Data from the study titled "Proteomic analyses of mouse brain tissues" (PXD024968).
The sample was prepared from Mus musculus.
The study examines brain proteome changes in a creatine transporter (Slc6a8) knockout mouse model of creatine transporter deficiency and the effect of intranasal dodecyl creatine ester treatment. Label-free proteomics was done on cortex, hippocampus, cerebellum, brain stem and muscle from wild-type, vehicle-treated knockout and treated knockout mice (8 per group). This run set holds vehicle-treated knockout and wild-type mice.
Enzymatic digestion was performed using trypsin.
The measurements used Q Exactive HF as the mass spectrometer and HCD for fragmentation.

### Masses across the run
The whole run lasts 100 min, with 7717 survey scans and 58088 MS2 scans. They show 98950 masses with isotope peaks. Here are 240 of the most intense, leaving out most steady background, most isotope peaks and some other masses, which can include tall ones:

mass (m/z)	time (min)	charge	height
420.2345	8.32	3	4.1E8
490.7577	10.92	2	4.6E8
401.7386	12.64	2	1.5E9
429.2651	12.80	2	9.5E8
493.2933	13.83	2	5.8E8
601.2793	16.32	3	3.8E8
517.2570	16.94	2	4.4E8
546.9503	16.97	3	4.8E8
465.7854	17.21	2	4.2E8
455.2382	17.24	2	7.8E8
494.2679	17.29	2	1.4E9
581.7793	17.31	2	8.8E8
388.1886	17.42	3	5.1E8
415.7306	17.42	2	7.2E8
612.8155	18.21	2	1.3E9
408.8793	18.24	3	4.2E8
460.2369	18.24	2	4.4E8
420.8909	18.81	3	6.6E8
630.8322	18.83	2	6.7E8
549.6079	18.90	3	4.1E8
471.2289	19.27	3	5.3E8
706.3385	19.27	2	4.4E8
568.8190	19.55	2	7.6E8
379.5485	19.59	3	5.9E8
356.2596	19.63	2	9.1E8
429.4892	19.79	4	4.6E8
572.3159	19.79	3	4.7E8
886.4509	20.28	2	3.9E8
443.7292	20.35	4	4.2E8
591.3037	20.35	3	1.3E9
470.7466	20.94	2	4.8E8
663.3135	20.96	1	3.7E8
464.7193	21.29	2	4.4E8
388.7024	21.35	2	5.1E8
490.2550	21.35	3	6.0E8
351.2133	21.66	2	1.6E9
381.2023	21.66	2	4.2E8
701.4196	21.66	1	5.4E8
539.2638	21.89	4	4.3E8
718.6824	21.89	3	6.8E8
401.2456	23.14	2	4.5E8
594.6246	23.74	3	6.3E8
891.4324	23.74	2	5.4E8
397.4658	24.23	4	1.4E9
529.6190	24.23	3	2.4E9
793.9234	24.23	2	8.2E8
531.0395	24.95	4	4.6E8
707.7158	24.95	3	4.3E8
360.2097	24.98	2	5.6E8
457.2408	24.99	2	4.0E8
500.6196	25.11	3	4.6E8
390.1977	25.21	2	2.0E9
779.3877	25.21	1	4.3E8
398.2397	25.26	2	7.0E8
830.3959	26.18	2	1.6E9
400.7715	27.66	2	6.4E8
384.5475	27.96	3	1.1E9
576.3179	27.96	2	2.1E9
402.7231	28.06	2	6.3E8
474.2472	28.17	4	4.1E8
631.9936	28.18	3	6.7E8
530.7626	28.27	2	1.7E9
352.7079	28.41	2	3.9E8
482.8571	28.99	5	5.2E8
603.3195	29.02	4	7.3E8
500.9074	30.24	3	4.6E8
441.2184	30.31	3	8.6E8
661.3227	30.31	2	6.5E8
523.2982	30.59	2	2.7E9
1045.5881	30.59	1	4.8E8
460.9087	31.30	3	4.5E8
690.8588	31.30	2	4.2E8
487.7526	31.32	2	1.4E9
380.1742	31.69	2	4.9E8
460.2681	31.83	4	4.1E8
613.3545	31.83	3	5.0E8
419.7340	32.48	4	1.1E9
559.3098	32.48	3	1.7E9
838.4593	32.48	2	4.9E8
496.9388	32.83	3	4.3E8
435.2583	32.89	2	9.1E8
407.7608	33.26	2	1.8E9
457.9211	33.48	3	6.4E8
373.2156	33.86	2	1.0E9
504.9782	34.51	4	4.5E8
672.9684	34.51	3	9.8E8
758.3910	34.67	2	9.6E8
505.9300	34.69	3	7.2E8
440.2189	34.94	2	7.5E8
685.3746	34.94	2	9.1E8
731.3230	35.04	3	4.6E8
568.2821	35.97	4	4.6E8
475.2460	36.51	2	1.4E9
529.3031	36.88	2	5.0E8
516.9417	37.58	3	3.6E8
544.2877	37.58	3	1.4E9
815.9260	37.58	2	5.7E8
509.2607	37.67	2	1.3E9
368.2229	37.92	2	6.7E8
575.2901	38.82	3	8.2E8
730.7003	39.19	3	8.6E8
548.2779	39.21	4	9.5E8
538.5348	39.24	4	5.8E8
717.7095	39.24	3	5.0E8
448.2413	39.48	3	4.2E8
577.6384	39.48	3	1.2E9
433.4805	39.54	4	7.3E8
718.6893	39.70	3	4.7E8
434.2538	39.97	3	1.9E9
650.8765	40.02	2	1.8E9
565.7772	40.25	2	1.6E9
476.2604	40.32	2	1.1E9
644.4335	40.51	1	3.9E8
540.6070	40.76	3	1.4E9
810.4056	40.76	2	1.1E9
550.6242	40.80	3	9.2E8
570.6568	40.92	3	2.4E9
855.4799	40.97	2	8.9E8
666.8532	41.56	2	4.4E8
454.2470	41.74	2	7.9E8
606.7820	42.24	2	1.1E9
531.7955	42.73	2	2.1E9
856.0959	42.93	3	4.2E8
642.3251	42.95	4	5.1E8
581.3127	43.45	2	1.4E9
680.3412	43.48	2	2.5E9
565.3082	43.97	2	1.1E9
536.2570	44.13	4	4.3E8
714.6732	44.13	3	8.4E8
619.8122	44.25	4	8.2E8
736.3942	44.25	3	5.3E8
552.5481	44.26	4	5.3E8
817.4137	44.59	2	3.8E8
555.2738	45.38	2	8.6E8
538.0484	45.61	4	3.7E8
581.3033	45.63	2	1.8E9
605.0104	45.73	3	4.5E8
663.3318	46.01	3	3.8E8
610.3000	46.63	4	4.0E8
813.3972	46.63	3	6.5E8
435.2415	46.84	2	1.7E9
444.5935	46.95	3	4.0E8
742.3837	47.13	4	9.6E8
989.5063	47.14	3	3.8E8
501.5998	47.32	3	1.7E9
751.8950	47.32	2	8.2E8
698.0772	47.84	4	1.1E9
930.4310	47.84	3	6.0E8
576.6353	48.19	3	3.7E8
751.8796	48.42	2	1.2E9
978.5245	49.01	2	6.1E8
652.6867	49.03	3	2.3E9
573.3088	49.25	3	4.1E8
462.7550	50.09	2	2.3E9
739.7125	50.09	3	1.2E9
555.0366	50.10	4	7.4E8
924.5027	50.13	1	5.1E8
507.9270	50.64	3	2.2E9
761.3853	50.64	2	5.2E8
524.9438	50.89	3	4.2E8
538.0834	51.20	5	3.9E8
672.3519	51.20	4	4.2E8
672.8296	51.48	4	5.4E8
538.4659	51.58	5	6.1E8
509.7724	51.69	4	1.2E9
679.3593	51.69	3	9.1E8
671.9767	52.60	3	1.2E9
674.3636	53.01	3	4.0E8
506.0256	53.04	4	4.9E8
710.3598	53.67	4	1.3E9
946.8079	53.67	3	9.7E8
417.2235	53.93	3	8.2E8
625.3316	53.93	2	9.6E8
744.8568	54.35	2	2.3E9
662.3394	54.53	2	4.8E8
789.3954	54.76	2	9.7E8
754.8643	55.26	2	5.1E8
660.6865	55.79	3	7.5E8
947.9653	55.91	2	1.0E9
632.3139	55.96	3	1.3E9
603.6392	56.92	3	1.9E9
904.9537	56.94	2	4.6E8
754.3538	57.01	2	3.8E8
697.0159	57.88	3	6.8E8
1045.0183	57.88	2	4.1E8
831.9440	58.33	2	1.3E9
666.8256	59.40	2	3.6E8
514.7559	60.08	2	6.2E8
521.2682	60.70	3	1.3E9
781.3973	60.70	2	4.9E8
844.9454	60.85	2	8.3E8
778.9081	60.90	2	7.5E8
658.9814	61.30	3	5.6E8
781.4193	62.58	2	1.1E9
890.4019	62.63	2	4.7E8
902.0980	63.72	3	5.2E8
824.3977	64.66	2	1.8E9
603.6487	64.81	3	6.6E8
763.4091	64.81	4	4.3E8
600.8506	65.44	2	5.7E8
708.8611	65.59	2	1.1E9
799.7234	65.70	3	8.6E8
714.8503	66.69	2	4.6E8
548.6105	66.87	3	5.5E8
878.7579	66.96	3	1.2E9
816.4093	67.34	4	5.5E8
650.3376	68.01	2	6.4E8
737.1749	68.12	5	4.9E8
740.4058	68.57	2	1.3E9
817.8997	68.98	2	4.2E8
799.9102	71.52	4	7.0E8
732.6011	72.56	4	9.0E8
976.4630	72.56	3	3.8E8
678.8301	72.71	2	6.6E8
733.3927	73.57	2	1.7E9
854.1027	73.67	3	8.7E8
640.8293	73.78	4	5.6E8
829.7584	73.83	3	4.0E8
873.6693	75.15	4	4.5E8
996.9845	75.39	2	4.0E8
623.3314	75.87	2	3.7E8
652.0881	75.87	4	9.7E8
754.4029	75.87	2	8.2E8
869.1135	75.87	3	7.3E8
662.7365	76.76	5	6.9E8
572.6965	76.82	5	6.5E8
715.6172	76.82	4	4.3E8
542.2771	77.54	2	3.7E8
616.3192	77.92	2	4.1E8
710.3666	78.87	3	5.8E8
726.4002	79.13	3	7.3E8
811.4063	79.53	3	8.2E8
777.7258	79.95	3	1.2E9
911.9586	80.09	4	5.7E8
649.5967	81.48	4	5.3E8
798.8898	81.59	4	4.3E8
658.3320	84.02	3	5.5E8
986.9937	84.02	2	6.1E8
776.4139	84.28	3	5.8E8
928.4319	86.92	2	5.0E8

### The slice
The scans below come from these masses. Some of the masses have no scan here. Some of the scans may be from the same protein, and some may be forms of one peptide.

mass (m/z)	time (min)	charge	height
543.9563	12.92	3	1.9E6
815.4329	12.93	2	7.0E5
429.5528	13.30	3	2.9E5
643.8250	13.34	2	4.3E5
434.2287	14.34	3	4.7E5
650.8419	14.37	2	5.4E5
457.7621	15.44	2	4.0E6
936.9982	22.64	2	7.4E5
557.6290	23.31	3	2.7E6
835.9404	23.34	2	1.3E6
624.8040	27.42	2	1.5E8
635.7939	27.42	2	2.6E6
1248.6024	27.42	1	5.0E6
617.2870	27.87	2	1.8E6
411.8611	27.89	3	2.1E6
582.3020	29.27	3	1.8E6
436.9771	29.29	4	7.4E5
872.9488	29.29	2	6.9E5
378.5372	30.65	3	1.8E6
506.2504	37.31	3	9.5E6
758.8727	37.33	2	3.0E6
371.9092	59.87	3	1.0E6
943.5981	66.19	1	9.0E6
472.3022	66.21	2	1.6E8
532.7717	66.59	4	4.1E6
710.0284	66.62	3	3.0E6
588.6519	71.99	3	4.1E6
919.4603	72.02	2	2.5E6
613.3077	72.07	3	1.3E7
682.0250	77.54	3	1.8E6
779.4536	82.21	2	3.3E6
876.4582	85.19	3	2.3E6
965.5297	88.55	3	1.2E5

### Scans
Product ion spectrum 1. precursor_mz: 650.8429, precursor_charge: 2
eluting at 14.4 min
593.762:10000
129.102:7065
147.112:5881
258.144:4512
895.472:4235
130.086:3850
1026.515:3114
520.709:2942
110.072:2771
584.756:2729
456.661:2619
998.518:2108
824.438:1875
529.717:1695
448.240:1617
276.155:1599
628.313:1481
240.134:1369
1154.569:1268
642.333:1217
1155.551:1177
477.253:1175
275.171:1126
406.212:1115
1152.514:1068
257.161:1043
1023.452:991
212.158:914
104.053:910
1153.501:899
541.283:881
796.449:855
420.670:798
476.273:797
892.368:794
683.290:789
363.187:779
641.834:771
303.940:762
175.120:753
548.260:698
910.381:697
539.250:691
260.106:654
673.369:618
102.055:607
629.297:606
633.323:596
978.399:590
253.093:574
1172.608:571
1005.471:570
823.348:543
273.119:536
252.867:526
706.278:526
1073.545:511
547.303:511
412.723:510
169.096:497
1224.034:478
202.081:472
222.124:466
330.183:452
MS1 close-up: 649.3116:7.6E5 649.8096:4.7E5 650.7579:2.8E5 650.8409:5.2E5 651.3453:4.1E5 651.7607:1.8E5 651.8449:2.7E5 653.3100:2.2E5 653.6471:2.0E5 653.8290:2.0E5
Peak identities:
  147.11 y1
  275.17 y2
  406.21 y3
  477.25 y4
  673.37 y6
  1073.55 y11
  541.28 b6
  628.31 b7
  363.19 b8(2+)
  824.44 b9
  412.72 b9(2+)
  895.47 b10
  448.24 b10(2+)
  1026.52 b11
  1154.57 b12
  129.10 y1-H2O
  130.09 y1-NH3
  257.16 y2-H2O
  258.14 y2-NH3
  998.52 y10-H2O
  641.83 parent-H2O(2+)
  642.33 parent-NH3(2+)
  260.11 internal MQ
  104.05 imm M
Peptide candidates:
* ARGQGASPVAMQK - 0.99
Source protein: Vinculin (Vcl, Q64727)

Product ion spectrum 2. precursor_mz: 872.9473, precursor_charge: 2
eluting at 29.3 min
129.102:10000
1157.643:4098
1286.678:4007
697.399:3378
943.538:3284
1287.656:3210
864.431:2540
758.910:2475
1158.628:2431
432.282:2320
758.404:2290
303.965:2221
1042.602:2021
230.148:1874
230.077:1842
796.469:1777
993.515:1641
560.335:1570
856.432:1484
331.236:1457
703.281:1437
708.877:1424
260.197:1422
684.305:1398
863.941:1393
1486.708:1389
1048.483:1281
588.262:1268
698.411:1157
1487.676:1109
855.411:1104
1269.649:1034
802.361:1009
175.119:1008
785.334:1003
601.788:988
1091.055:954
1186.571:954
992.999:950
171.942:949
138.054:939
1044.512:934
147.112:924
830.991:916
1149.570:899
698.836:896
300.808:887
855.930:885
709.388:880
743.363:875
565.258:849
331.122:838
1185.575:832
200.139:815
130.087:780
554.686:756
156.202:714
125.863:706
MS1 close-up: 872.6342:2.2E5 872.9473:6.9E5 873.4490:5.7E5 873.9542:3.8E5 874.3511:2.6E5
Peak identities:
  147.11 y1
  260.20 y2
  331.24 y3
  432.28 y4
  560.34 y5
  697.40 y6
  796.47 y7
  943.54 y8
  1042.60 y9
  1157.64 y10
  1286.68 y11
  758.40 y13(2+)
  230.08 b2
  331.12 b3
  588.26 b5
  703.28 b6
  802.36 b7
  1048.48 b9
  1185.58 b10
  743.36 b13(2+)
  129.10 y1-H2O
  130.09 y1-NH3
  1269.65 y11-NH3
  785.33 b7-NH3
  698.84 b12-H2O(2+)
  863.94 parent-H2O(2+)
  864.43 parent-NH3(2+)
  230.15 internal TK
  758.91 y13(2+) M+1
  1186.57 b10 M+1
Peptide candidates:
* NDTKEDVFVHQTAIK - 0.99
Source protein: Y-box-binding protein 3 (Ybx3, Q9JKB3) (or a close relative)

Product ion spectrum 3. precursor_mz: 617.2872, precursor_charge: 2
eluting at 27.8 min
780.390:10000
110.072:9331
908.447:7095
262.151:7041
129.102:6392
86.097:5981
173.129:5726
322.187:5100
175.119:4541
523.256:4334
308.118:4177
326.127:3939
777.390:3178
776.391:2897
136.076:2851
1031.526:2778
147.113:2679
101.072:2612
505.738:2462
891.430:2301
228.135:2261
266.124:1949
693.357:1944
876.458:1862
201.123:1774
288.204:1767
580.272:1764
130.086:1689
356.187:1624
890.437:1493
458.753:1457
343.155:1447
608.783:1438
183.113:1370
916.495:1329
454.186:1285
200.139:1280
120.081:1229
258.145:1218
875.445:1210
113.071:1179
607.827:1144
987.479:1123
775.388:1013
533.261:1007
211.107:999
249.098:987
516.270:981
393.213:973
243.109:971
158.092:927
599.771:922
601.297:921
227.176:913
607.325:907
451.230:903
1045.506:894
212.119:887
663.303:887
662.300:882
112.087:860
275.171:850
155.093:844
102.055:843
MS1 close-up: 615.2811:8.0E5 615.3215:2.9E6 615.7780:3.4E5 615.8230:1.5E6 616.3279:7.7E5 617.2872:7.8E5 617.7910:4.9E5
Peak identities:
  175.12 y1
  322.19 y2
  451.23 y3
  580.27 y4
  693.36 y5
  780.39 y6
  908.45 y7
  1045.51 y8
  523.26 y8(2+)
  326.13 b3
  454.19 b4
  158.09 y1-NH3
  890.44 y7-H2O
  308.12 b3-H2O
  173.13 internal SI-CO
  183.11 internal SI-H2O
  201.12 internal SI
  266.12 internal HQ
  86.10 imm L/I
  101.07 imm Q
  102.06 imm E
  110.07 imm H
  112.09 imm R-NH3
  120.08 imm F
Peptide candidates:
* GMHQSIEEFR - 0.99
Source protein: Plectin (Plec, Q9QXS1)

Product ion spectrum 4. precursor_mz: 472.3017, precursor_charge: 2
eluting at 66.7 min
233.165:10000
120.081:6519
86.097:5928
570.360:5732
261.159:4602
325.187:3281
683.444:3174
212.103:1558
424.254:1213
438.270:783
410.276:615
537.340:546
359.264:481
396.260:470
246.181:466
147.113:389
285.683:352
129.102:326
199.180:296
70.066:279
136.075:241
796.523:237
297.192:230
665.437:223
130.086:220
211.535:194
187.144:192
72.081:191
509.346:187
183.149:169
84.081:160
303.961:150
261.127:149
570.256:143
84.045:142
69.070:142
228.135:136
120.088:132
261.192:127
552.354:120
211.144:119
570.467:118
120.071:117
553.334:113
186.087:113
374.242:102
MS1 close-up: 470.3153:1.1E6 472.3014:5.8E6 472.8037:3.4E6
Peak identities:
  147.11 y1
  246.18 y2
  359.26 y3
  570.36 y5
  285.68 y5(2+)
  683.44 y6
  796.52 y7
  261.16 b2
  374.24 b3
  129.10 y1-H2O
  130.09 y1-NH3
  553.33 y5-NH3
  233.17 a2
  183.15 internal IP-CO
  211.14 internal IP
  212.10 internal PN
  228.14 internal NI
  325.19 internal IPN
  424.25 internal PNIV
  438.27 internal IIPN
  70.07 imm P
  72.08 imm V
  84.08 imm K-NH3
  86.10 imm L/I
  120.08 imm F
Peptide candidates:
* FIIPNIVK - 0.99
Source protein: L-lactate dehydrogenase A chain (Ldha, P06151)

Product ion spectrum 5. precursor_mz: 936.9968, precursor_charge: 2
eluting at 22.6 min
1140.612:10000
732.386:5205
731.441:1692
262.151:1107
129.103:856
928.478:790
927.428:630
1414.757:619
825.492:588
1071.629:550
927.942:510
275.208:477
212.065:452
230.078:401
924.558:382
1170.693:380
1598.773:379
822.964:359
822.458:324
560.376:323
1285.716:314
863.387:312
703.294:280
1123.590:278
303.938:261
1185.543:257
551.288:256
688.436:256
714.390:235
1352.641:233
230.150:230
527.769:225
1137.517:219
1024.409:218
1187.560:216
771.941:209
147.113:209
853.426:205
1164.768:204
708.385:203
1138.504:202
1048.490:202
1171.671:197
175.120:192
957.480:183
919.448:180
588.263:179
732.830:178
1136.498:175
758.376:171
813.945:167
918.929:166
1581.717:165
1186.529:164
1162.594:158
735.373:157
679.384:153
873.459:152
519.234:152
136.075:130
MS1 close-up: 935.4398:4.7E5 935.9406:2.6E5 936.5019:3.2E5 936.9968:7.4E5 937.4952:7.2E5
Relative to scan 2, the neutral mass is about 128.10 Da heavier. Recurring here: that scan's b2, b5, b6, b9 and y1. Shifted by that mass: that scan's y4 to 560.38 (y5 here), y5 to 688.44 (y6 here), y6 to 825.49 (y7 here), y7 to 924.56 (y8 here), y8 to 1071.63 (y9 here).
Peak identities:
  147.11 y1
  275.21 y2
  560.38 y5
  688.44 y6
  825.49 y7
  924.56 y8
  1071.63 y9
  1170.69 y10
  1285.72 y11
  1414.76 y12
  771.94 y13(2+)
  822.46 y14(2+)
  230.08 b2
  588.26 b5
  703.29 b6
  1048.49 b9
  1185.54 b10
  1598.77 b14
  129.10 y1-H2O
  813.95 y14-NH3(2+)
  212.07 b2-H2O
  928.48 parent-NH3(2+)
  822.96 y14(2+) M+1
Peptide candidates:
* NDTKEDVFVHQTAIKK - 0.99
Source protein: Y-box-binding protein 3 (Ybx3, Q9JKB3) (or a close relative)

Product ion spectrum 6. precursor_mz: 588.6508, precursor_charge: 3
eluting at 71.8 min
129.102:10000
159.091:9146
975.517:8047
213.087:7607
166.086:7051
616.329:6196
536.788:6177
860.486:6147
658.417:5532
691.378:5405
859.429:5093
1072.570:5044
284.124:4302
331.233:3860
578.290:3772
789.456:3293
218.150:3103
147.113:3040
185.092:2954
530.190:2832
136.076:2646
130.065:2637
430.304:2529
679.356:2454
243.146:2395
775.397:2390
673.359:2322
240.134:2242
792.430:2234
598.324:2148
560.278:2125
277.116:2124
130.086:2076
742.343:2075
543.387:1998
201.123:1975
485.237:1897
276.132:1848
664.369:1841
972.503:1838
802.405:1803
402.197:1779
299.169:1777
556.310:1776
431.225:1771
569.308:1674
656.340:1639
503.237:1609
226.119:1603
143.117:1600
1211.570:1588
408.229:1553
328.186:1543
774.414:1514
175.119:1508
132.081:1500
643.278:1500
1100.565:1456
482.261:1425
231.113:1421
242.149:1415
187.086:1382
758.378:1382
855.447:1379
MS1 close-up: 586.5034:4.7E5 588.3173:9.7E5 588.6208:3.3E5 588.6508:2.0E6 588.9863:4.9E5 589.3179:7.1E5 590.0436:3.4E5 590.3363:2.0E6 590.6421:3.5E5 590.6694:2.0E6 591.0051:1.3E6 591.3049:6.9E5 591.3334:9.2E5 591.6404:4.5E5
Peak identities:
  166.09 y1
  664.37 y5
  792.43 y6
  402.20 b4
  616.33 b6
  802.41 b7
  859.43 b8
  972.50 b9
  1100.57 b10
  679.36 b12(2+)
  276.13 y2-H2O
  277.12 y2-NH3
  774.41 y6-H2O
  775.40 y6-NH3
  673.36 y11-NH3(2+)
  485.24 b5-H2O
  598.32 b6-H2O
  299.17 internal GIQ
  159.09 imm W
Peptide candidates:
* KSADTLWGIQKELQF - 0.99
Source protein: L-lactate dehydrogenase A chain (Ldha, P06151)
Further peaks fit a co-eluting peptide: NKFTSIPDAMDIVLAK, 3+, precursor 588.32. Ions: y1 147.11, y2 218.15, b2 243.15, y3 331.23, y4 430.30, y5 543.39, b5 578.29, b6 691.38, y7 789.46, y8 860.49, y9 975.52, y10 1072.57

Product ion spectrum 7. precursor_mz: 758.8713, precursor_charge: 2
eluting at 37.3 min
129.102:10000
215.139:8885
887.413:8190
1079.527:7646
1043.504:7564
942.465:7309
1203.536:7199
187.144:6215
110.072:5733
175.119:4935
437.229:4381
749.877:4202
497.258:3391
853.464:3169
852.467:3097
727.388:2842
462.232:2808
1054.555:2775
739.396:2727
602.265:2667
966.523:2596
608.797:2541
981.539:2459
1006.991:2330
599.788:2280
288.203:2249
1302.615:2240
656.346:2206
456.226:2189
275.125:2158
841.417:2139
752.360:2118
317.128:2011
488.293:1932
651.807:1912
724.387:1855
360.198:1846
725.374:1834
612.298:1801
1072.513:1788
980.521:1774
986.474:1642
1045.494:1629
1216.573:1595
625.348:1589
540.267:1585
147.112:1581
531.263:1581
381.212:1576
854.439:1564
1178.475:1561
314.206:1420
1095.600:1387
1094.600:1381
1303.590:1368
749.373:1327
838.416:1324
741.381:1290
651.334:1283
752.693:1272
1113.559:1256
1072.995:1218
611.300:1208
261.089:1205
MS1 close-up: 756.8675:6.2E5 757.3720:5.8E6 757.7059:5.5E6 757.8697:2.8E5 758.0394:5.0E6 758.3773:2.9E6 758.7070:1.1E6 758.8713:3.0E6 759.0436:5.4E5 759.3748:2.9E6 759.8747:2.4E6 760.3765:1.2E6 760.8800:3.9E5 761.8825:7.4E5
Peak identities:
  175.12 y1
  456.23 y4
  656.35 y6
  727.39 y7
  887.41 y8
  986.47 y9
  1043.50 y10
  1203.54 y11
  602.27 y11(2+)
  1302.62 y12
  651.81 y12(2+)
  215.14 b2
  314.21 b3
  531.26 b5
  187.14 a2
  749.88 parent-H2O(2+)
  317.13 internal VC(+57.02)G
  110.07 imm H
Peptide candidates:
* TLVC(+57.02)GVC(+57.02)ASLGSHR - 0.99
Source protein: Tripartite motif-containing protein 72 (Trim72, Q1XH17)
Further peaks fit a co-eluting peptide: KKMEGDLNEMEIQLNHANR, 3+, precursor 757.37. Ions: y3 360.20, y4 497.26, y5 611.30, y6 724.39, b9 1045.49

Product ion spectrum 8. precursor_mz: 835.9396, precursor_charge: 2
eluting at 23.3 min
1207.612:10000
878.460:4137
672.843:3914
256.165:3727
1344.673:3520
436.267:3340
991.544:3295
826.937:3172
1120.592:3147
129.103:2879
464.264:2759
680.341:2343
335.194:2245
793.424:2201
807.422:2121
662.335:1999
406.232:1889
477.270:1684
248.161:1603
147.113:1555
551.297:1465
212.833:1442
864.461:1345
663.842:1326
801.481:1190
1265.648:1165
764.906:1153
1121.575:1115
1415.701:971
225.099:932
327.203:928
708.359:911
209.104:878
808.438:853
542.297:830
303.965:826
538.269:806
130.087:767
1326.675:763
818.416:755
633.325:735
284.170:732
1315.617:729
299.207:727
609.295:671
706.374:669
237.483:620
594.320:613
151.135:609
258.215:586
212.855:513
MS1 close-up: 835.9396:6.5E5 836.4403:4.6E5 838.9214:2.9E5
Peak identities:
  147.11 y1
  248.16 y2
  335.19 y3
  406.23 y4
  477.27 y5
  706.37 y7
  807.42 y8
  878.46 y9
  991.54 y10
  1120.59 y11
  1207.61 y12
  1344.67 y13
  672.84 y13(2+)
  1415.70 y14
  708.36 y14(2+)
  764.91 y15(2+)
  256.17 b3
  327.20 b4
  464.26 b5
  551.30 b6
  680.34 b7
  793.42 b8
  864.46 b9
  1265.65 b13
  633.33 b13(2+)
  129.10 y1-H2O
  130.09 y1-NH3
  1326.68 y13-H2O
  663.84 y13-H2O(2+)
  662.34 b7-H2O
  299.21 a4
  436.27 a5
  826.94 parent-H2O(2+)
  209.10 internal AH
  225.10 internal HS
Peptide candidates:
* AALAHSEIATTQAASTK - 0.99
Source protein: Plectin (Plec, Q9QXS1)

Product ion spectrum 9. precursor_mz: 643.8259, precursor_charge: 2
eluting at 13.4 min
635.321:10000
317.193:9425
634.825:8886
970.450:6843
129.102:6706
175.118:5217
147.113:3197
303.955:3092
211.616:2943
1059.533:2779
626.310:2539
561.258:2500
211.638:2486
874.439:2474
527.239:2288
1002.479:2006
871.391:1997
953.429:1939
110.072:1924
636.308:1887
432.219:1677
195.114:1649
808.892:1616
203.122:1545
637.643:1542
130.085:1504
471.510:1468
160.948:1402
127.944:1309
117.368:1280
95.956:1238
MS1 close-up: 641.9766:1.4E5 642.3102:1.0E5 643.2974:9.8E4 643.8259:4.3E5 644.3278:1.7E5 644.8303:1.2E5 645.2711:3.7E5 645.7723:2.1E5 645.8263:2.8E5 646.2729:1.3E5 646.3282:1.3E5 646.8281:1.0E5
Peak identities:
  175.12 y1
  317.19 y3
  432.22 y4
  561.26 y5
  874.44 y8
  1002.48 y9
  970.45 b8
  953.43 b8-NH3
  634.83 parent-H2O(2+)
  635.32 parent-NH3(2+)
Peptide candidates:
* QRQLAEEDAAR - 0.99
Source protein: Plectin (Plec, Q9QXS1)

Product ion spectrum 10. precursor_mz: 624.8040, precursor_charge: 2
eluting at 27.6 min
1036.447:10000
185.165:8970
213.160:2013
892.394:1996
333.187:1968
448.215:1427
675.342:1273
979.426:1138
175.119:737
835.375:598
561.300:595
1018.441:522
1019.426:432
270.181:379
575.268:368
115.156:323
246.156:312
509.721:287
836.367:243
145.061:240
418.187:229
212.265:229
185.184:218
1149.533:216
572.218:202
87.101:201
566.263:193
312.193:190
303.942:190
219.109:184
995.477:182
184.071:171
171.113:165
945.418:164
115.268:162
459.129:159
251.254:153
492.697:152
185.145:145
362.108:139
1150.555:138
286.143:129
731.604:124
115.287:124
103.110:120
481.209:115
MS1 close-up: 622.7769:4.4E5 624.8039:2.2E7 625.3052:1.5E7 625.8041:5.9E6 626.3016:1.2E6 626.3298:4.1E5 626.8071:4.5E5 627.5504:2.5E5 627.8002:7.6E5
Peak identities:
  175.12 y1
  246.16 y2
  333.19 y3
  448.22 y4
  561.30 y5
  675.34 y6
  835.38 y7
  418.19 y7(2+)
  892.39 y8
  979.43 y9
  1036.45 y10
  1149.53 y11
  575.27 y11(2+)
  213.16 b2
  270.18 b3
  481.21 y9-H2O(2+)
  1018.44 y10-H2O
  1019.43 y10-NH3
  509.72 y10-H2O(2+)
  566.26 y11-H2O(2+)
  185.17 a2
  145.06 internal GS
  171.11 internal IG
Peptide candidates:
* VIGSGC(+57.02)NLDSAR - 0.99
Source protein: L-lactate dehydrogenase A chain (Ldha, P06151) (or a close relative)

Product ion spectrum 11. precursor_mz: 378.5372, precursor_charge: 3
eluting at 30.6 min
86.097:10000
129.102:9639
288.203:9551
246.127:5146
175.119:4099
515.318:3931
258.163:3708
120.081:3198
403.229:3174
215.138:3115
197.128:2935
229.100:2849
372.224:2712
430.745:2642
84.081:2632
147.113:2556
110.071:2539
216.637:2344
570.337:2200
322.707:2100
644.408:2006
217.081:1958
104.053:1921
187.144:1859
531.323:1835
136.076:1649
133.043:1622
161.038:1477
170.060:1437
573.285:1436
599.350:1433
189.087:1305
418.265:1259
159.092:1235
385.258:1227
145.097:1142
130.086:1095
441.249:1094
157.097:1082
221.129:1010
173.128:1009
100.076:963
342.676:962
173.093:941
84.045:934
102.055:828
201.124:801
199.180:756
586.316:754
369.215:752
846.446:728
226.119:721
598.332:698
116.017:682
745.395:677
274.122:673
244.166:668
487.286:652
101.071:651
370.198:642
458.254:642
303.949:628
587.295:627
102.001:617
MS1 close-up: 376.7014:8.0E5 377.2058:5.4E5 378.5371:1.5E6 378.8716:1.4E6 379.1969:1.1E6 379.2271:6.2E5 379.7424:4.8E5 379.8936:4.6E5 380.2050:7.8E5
Peak identities:
  175.12 y1
  288.20 y2
  403.23 y3
  531.32 y4
  644.41 y5
  322.71 y5(2+)
  430.75 y7(2+)
  487.29 y8(2+)
  274.12 b2
  133.04 a1
  246.13 a2
  84.05 imm E-H2O
  84.08 imm K-NH3
  86.10 imm L/I
  102.06 imm E
Peptide candidates:
* C(+57.02)ISELKDIR - 0.99
Source protein: Plectin (Plec, Q9QXS1)

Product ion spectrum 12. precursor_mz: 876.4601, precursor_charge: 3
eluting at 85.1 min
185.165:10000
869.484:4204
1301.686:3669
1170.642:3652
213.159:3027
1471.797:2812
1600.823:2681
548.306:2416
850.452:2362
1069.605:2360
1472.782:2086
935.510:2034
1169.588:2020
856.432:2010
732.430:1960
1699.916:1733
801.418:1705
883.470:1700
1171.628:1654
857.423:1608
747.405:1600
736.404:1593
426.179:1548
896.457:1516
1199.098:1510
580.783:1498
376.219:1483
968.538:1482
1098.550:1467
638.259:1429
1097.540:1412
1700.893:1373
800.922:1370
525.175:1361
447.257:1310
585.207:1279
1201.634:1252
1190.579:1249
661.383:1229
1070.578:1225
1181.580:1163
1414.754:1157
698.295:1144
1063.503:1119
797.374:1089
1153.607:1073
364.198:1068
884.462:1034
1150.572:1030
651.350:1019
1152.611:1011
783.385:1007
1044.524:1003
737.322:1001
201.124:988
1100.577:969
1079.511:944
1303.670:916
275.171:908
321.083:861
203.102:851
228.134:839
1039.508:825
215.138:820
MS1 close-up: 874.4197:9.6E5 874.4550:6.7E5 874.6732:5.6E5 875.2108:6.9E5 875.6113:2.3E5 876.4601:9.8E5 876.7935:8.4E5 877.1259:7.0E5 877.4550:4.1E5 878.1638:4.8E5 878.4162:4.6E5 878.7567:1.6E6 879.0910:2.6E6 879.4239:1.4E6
Peak identities: none
Peptide candidates: no confident match

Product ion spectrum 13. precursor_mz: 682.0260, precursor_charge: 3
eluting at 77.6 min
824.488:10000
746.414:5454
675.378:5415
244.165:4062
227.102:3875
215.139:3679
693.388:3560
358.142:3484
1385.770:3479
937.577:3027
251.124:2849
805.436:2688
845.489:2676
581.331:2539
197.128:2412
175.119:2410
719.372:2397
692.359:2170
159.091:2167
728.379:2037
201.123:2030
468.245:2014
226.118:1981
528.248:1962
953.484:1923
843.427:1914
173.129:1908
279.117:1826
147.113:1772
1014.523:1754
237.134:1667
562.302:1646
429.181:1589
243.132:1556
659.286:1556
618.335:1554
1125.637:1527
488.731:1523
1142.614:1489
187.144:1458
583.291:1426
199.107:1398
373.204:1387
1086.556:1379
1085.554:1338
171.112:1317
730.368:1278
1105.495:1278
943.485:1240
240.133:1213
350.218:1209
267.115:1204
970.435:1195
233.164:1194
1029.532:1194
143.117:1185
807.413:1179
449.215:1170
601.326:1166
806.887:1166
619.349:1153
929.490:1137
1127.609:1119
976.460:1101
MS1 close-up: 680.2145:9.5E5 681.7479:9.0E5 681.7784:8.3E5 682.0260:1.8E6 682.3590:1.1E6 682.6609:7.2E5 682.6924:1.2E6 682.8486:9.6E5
Peak identities:
  147.11 y1
  244.17 y2
  824.49 y7
  937.58 y8
  1385.77 y12
  693.39 y12(2+)
  358.14 b3
  659.29 b6
  970.44 b9
  350.22 internal VHL
  429.18 internal PEMA
  449.22 internal PDVH
  468.25 internal PELQ
  528.25 internal PEMAV
  581.33 internal PELQL
Peptide candidates:
* MPEMAVPDVHLPELQLPK - 0.90
Source protein: Periaxin (Prx, O55103)

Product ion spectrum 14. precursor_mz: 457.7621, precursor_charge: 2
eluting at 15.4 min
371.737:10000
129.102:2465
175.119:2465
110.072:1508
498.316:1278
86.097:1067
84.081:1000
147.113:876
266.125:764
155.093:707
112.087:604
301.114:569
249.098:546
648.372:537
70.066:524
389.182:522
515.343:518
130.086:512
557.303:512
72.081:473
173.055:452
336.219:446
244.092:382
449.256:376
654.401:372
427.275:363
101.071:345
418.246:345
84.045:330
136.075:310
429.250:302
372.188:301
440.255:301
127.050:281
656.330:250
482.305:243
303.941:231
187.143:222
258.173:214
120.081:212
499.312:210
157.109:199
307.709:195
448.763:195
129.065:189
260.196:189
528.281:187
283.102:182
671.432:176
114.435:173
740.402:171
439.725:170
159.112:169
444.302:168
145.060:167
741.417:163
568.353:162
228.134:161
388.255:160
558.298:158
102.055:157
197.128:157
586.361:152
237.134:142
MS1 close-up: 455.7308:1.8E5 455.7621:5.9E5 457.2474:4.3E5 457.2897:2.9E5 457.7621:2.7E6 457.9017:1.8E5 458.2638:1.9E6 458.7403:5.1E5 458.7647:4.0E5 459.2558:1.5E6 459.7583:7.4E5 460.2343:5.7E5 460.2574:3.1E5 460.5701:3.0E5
Peak identities:
  175.12 y1
  444.30 y3
  515.34 y4
  258.17 y4(2+)
  307.71 y5(2+)
  671.43 y6
  336.22 y6(2+)
  371.74 y7(2+)
  429.25 y8(2+)
  173.06 b2
  244.09 b3
  301.11 b4
  740.40 b8
  157.11 y1-H2O
  427.28 y3-NH3
  498.32 y4-NH3
  654.40 y6-NH3
  283.10 b4-H2O
  145.06 a2
  101.07 internal AG-CO
  129.07 internal AG
  228.13 internal AGV
  72.08 imm V
  86.10 imm L/I
  112.09 imm R-NH3
Peptide candidates:
* GDAGVALRR - 0.99
Source protein: Tripartite motif-containing protein 72 (Trim72, Q1XH17)

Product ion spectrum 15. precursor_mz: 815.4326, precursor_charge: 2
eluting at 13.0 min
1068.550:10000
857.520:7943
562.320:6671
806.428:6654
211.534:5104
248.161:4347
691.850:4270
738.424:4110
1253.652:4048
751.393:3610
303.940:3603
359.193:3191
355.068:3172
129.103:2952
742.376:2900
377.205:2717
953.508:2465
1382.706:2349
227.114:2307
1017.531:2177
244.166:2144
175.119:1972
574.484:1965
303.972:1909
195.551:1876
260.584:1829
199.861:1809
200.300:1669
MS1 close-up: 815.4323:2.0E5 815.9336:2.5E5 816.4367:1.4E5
Peak identities:
  248.16 y2
  377.21 y3
  562.32 y5
  738.42 b7
  953.51 b9
  1068.55 b10
  1253.65 b12
  1382.71 b13
  691.85 b13(2+)
  742.38 b14(2+)
  129.10 y1-H2O
  359.19 y3-H2O
  227.11 b2-NH3
  806.43 parent-H2O(2+)
Peptide candidates:
* SRPLNAVSQDGKETK - 0.90
Source protein: Y-box-binding protein 3 (Ybx3, Q9JKB3)

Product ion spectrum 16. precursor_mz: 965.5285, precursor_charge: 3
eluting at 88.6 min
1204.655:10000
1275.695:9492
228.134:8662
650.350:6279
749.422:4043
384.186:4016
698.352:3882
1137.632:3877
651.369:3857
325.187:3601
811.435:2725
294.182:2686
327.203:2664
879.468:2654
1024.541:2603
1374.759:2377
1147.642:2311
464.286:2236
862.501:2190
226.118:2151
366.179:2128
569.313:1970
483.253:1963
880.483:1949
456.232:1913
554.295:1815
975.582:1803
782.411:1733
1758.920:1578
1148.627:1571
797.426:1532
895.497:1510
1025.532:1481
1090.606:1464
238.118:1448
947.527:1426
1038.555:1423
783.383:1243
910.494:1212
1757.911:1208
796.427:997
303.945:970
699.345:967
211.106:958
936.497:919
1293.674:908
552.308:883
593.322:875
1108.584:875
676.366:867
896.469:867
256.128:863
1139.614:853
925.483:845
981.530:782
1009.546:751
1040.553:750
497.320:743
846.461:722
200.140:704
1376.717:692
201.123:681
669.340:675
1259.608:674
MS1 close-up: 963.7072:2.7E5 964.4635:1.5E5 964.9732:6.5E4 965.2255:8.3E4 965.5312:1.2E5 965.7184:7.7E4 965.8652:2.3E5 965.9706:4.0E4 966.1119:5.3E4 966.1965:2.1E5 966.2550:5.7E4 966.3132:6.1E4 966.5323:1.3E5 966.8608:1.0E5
Peak identities:
  294.18 y2
  464.29 y4
  593.32 y5
  650.35 y6
  749.42 y7
  862.50 y8
  975.58 y9
  1090.61 y10
  1147.64 y11
  1204.66 y12
  1275.70 y13
  1374.76 y14
  1757.91 y18
  879.47 y18(2+)
  228.13 b2
  327.20 b3
  552.31 b5
  782.41 b7
  895.50 b8
  1024.54 b9
  1137.63 b10
  211.11 b2-NH3
  200.14 a2
  226.12 internal PQ
  238.12 internal PGT-H2O
  256.13 internal PGT
  325.19 internal QVP
  384.19 internal PGTQ
  483.25 internal PGTQV
  554.30 internal PGTQVA
  569.31 internal PQVML
  698.35 internal PQVMLE
  1758.92 y18 M+1
Peptide candidates:
* VQVPQVMLELPGTQVAGGDLLVGEGIFK - 0.99
Source protein: Periaxin (Prx, O55103)

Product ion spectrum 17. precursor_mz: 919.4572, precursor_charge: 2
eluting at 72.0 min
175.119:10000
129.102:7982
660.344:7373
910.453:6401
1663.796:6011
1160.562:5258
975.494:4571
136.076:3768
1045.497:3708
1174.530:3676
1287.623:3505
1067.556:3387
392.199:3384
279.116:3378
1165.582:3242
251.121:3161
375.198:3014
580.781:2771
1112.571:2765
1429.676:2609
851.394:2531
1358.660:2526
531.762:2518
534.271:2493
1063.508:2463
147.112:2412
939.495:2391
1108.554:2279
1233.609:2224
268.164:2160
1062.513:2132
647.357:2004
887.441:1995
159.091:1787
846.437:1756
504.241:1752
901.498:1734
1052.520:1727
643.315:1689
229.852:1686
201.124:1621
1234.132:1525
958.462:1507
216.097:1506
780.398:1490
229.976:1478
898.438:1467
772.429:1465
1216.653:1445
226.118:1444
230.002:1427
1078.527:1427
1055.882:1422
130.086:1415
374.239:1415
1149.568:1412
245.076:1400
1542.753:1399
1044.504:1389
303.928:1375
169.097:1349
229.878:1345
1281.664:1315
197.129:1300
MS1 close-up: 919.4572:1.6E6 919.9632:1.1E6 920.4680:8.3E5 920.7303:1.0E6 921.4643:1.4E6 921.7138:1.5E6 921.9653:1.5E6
Peak identities:
  175.12 y1
  375.20 y3
  504.24 y4
  660.34 y5
  1062.51 y9
  531.76 y9(2+)
  780.40 y14(2+)
  279.12 b2
  392.20 b3
  534.27 b5
  647.36 b6
  1663.80 b15
  643.32 y5-NH3
  958.46 y8-NH3
  1044.50 y9-H2O
  1045.50 y9-NH3
  1174.53 y10-NH3
  1287.62 y11-NH3
  1358.66 y12-NH3
  1160.56 b11-H2O
  251.12 a2
  910.45 parent-H2O(2+)
  201.12 internal SL
  1063.51 y9 M+1
Peptide candidates:
* MFLAALESSLDREAER - 0.99
Source protein: Tripartite motif-containing protein 72 (Trim72, Q1XH17)

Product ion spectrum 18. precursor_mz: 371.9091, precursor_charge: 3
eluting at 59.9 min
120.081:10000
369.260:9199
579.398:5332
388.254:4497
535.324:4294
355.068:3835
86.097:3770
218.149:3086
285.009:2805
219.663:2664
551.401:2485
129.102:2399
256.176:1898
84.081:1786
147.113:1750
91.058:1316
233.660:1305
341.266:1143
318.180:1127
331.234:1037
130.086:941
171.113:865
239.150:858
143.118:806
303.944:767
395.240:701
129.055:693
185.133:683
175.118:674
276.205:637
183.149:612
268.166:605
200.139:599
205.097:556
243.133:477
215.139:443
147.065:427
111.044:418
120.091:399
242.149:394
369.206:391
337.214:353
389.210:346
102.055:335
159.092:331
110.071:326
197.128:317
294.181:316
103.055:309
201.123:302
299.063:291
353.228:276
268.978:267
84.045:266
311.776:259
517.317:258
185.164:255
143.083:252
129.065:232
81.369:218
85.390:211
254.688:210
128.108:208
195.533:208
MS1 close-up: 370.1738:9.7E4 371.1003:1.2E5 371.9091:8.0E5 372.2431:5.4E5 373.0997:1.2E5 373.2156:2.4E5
Peak identities:
  147.11 y1
  218.15 y2
  331.23 y3
  388.25 y4
  535.32 y5
  268.17 y5(2+)
  256.18 b2
  369.26 b3
  185.13 b3(2+)
  233.66 b4(2+)
  579.40 b5
  129.10 y1-H2O
  130.09 y1-NH3
  200.14 y2-H2O
  201.12 y2-NH3
  239.15 b2-NH3
  120.08 b2-NH3(2+)
  341.27 a3
  551.40 a5
  143.12 internal GL-CO
  171.11 internal GL
  205.10 internal FG
  242.15 internal GLA
  318.18 internal LFG
  84.08 imm K-NH3
  86.10 imm L/I
Peptide candidates:
* VRLPLFGLAK - 0.99
Source protein: Periaxin (Prx, O55103)

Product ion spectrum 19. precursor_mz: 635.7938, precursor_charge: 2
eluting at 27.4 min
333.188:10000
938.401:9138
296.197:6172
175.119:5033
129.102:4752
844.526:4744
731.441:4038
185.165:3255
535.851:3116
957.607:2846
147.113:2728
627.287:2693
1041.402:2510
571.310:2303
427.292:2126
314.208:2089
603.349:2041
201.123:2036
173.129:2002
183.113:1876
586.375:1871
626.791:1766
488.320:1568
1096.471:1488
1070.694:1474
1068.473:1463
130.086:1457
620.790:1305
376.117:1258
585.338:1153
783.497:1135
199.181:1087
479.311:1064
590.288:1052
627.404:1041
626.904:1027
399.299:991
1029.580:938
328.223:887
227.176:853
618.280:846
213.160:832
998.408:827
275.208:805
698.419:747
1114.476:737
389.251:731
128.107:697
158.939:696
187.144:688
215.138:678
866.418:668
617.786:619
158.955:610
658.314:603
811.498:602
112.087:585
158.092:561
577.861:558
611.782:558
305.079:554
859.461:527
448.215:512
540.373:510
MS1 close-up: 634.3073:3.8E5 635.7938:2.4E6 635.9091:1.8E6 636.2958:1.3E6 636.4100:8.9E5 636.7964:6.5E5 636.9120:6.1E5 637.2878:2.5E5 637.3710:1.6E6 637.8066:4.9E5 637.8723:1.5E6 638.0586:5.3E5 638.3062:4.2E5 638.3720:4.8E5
Peak identities: none
Peptide candidates: no confident match

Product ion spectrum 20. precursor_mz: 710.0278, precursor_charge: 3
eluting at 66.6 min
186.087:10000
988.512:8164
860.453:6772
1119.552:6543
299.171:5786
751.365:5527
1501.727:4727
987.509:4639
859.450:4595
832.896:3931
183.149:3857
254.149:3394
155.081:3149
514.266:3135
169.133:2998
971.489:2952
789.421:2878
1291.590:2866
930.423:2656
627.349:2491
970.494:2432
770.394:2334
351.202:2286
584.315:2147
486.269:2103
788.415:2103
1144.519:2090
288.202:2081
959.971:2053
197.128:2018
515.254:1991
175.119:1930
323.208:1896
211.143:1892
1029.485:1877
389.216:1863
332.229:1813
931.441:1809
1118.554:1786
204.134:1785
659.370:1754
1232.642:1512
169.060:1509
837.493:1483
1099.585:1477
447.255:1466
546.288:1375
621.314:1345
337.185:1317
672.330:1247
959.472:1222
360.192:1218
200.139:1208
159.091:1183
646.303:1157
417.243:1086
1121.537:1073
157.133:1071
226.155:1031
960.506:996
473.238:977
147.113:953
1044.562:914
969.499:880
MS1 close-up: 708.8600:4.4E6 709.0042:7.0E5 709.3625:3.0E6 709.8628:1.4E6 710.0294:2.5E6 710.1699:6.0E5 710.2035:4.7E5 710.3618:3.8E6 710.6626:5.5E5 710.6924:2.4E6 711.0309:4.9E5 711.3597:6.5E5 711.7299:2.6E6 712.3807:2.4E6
Peak identities:
  147.11 y1
  204.13 y2
  332.23 y3
  447.26 y4
  584.32 y5
  770.39 y6
  930.42 y7
  1029.49 y8
  515.25 y8(2+)
  1144.52 y9
  1291.59 y10
  646.30 y10(2+)
  1501.73 y12
  751.37 y12(2+)
  832.90 y13(2+)
  959.47 y16(2+)
  672.33 y17(3+)
  211.14 b2
  627.35 b6
  837.49 b8
  1099.59 b10
  183.15 a2
  254.15 internal GPV
  351.20 internal PGPV
  360.19 internal PVY
  473.24 internal PIFD
  514.27 internal PGPVY
  159.09 imm W
  959.97 y16(2+) M+1
Peptide candidates:
* LPGPVYPIFDVC(+57.02)WHDKGK - 0.99
Source protein: Tripartite motif-containing protein 72 (Trim72, Q1XH17)
Further peaks fit a co-eluting peptide: ANLMQAEIEELR, 2+, precursor 708.86. Ions: y1 175.12, b2 186.09, y2 288.20, b3 299.17, y3 417.24, y4 546.29, y5 659.37, y6 788.42, y7 859.45, y8 987.51, y9 1118.55

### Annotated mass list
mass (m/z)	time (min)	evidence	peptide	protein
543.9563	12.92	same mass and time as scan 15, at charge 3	SRPLNAVSQDGKETK	Ybx3
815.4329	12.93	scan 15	SRPLNAVSQDGKETK	Ybx3
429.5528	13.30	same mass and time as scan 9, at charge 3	QRQLAEEDAAR	Plec
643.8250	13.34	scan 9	QRQLAEEDAAR	Plec
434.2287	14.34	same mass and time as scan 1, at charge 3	ARGQGASPVAMQK	Vcl
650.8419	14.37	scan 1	ARGQGASPVAMQK	Vcl
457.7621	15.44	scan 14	GDAGVALRR	Trim72
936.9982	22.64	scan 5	NDTKEDVFVHQTAIKK	Ybx3 (or a close relative)
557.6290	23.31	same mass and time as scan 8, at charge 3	AALAHSEIATTQAASTK	Plec
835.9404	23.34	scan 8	AALAHSEIATTQAASTK	Plec
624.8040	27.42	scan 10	VIGSGC(+57.02)NLDSAR	Ldha (or a close relative)
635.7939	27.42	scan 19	no label	-
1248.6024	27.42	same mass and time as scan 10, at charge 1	VIGSGC(+57.02)NLDSAR	Ldha (or a close relative)
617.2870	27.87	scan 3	GMHQSIEEFR	Plec
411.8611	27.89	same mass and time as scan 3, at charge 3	GMHQSIEEFR	Plec
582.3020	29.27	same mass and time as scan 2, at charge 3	NDTKEDVFVHQTAIK	Ybx3 (or a close relative)
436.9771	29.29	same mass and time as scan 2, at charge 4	NDTKEDVFVHQTAIK	Ybx3 (or a close relative)
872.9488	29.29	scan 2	NDTKEDVFVHQTAIK	Ybx3 (or a close relative)
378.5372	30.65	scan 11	C(+57.02)ISELKDIR	Plec
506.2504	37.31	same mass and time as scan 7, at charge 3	TLVC(+57.02)GVC(+57.02)ASLGSHR	Trim72
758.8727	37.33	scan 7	TLVC(+57.02)GVC(+57.02)ASLGSHR	Trim72
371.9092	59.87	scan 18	VRLPLFGLAK	Prx
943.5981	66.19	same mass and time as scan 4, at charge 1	FIIPNIVK	Ldha
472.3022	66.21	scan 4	FIIPNIVK	Ldha
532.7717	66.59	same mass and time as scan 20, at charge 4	LPGPVYPIFDVC(+57.02)WHDKGK	Trim72
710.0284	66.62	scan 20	LPGPVYPIFDVC(+57.02)WHDKGK	Trim72
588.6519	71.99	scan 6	KSADTLWGIQKELQF	Ldha
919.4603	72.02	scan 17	MFLAALESSLDREAER	Trim72
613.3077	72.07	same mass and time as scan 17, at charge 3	MFLAALESSLDREAER	Trim72
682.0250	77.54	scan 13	MPEMAVPDVHLPELQLPK	Prx
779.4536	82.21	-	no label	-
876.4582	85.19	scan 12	no label	-
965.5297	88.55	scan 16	VQVPQVMLELPGTQVAGGDLLVGEGIFK	Prx

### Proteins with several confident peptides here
- Scans 2, 5 and 15: 3 peptides of Y-box-binding protein 3 (Ybx3, Q9JKB3). These scans cover residues 102-117 and 328-342 of its 361 residues. 2 of the peptides could also come from a close relative.
- Scans 3, 8, 9 and 11: 4 peptides of Plectin (Plec, Q9QXS1). These scans cover residues 705-714, 1130-1138, 1961-1971 and 2752-2768 of its 4691 residues.
- Scans 4, 6 and 10: 3 peptides of L-lactate dehydrogenase A chain (Ldha, P06151). These scans cover residues 119-126, 158-169 and 318-332 of its 332 residues. 1 of the peptides could also come from a close relative.
- Scans 7, 14, 17 and 20: 4 peptides of Tripartite motif-containing protein 72 (Trim72, Q1XH17). These scans cover residues 102-115, 181-196, 199-207 and 445-462 of its 477 residues.
- Scans 13, 16 and 18: 3 peptides of Periaxin (Prx, O55103). These scans cover residues 596-613, 1121-1148 and 1240-1249 of its 1391 residues.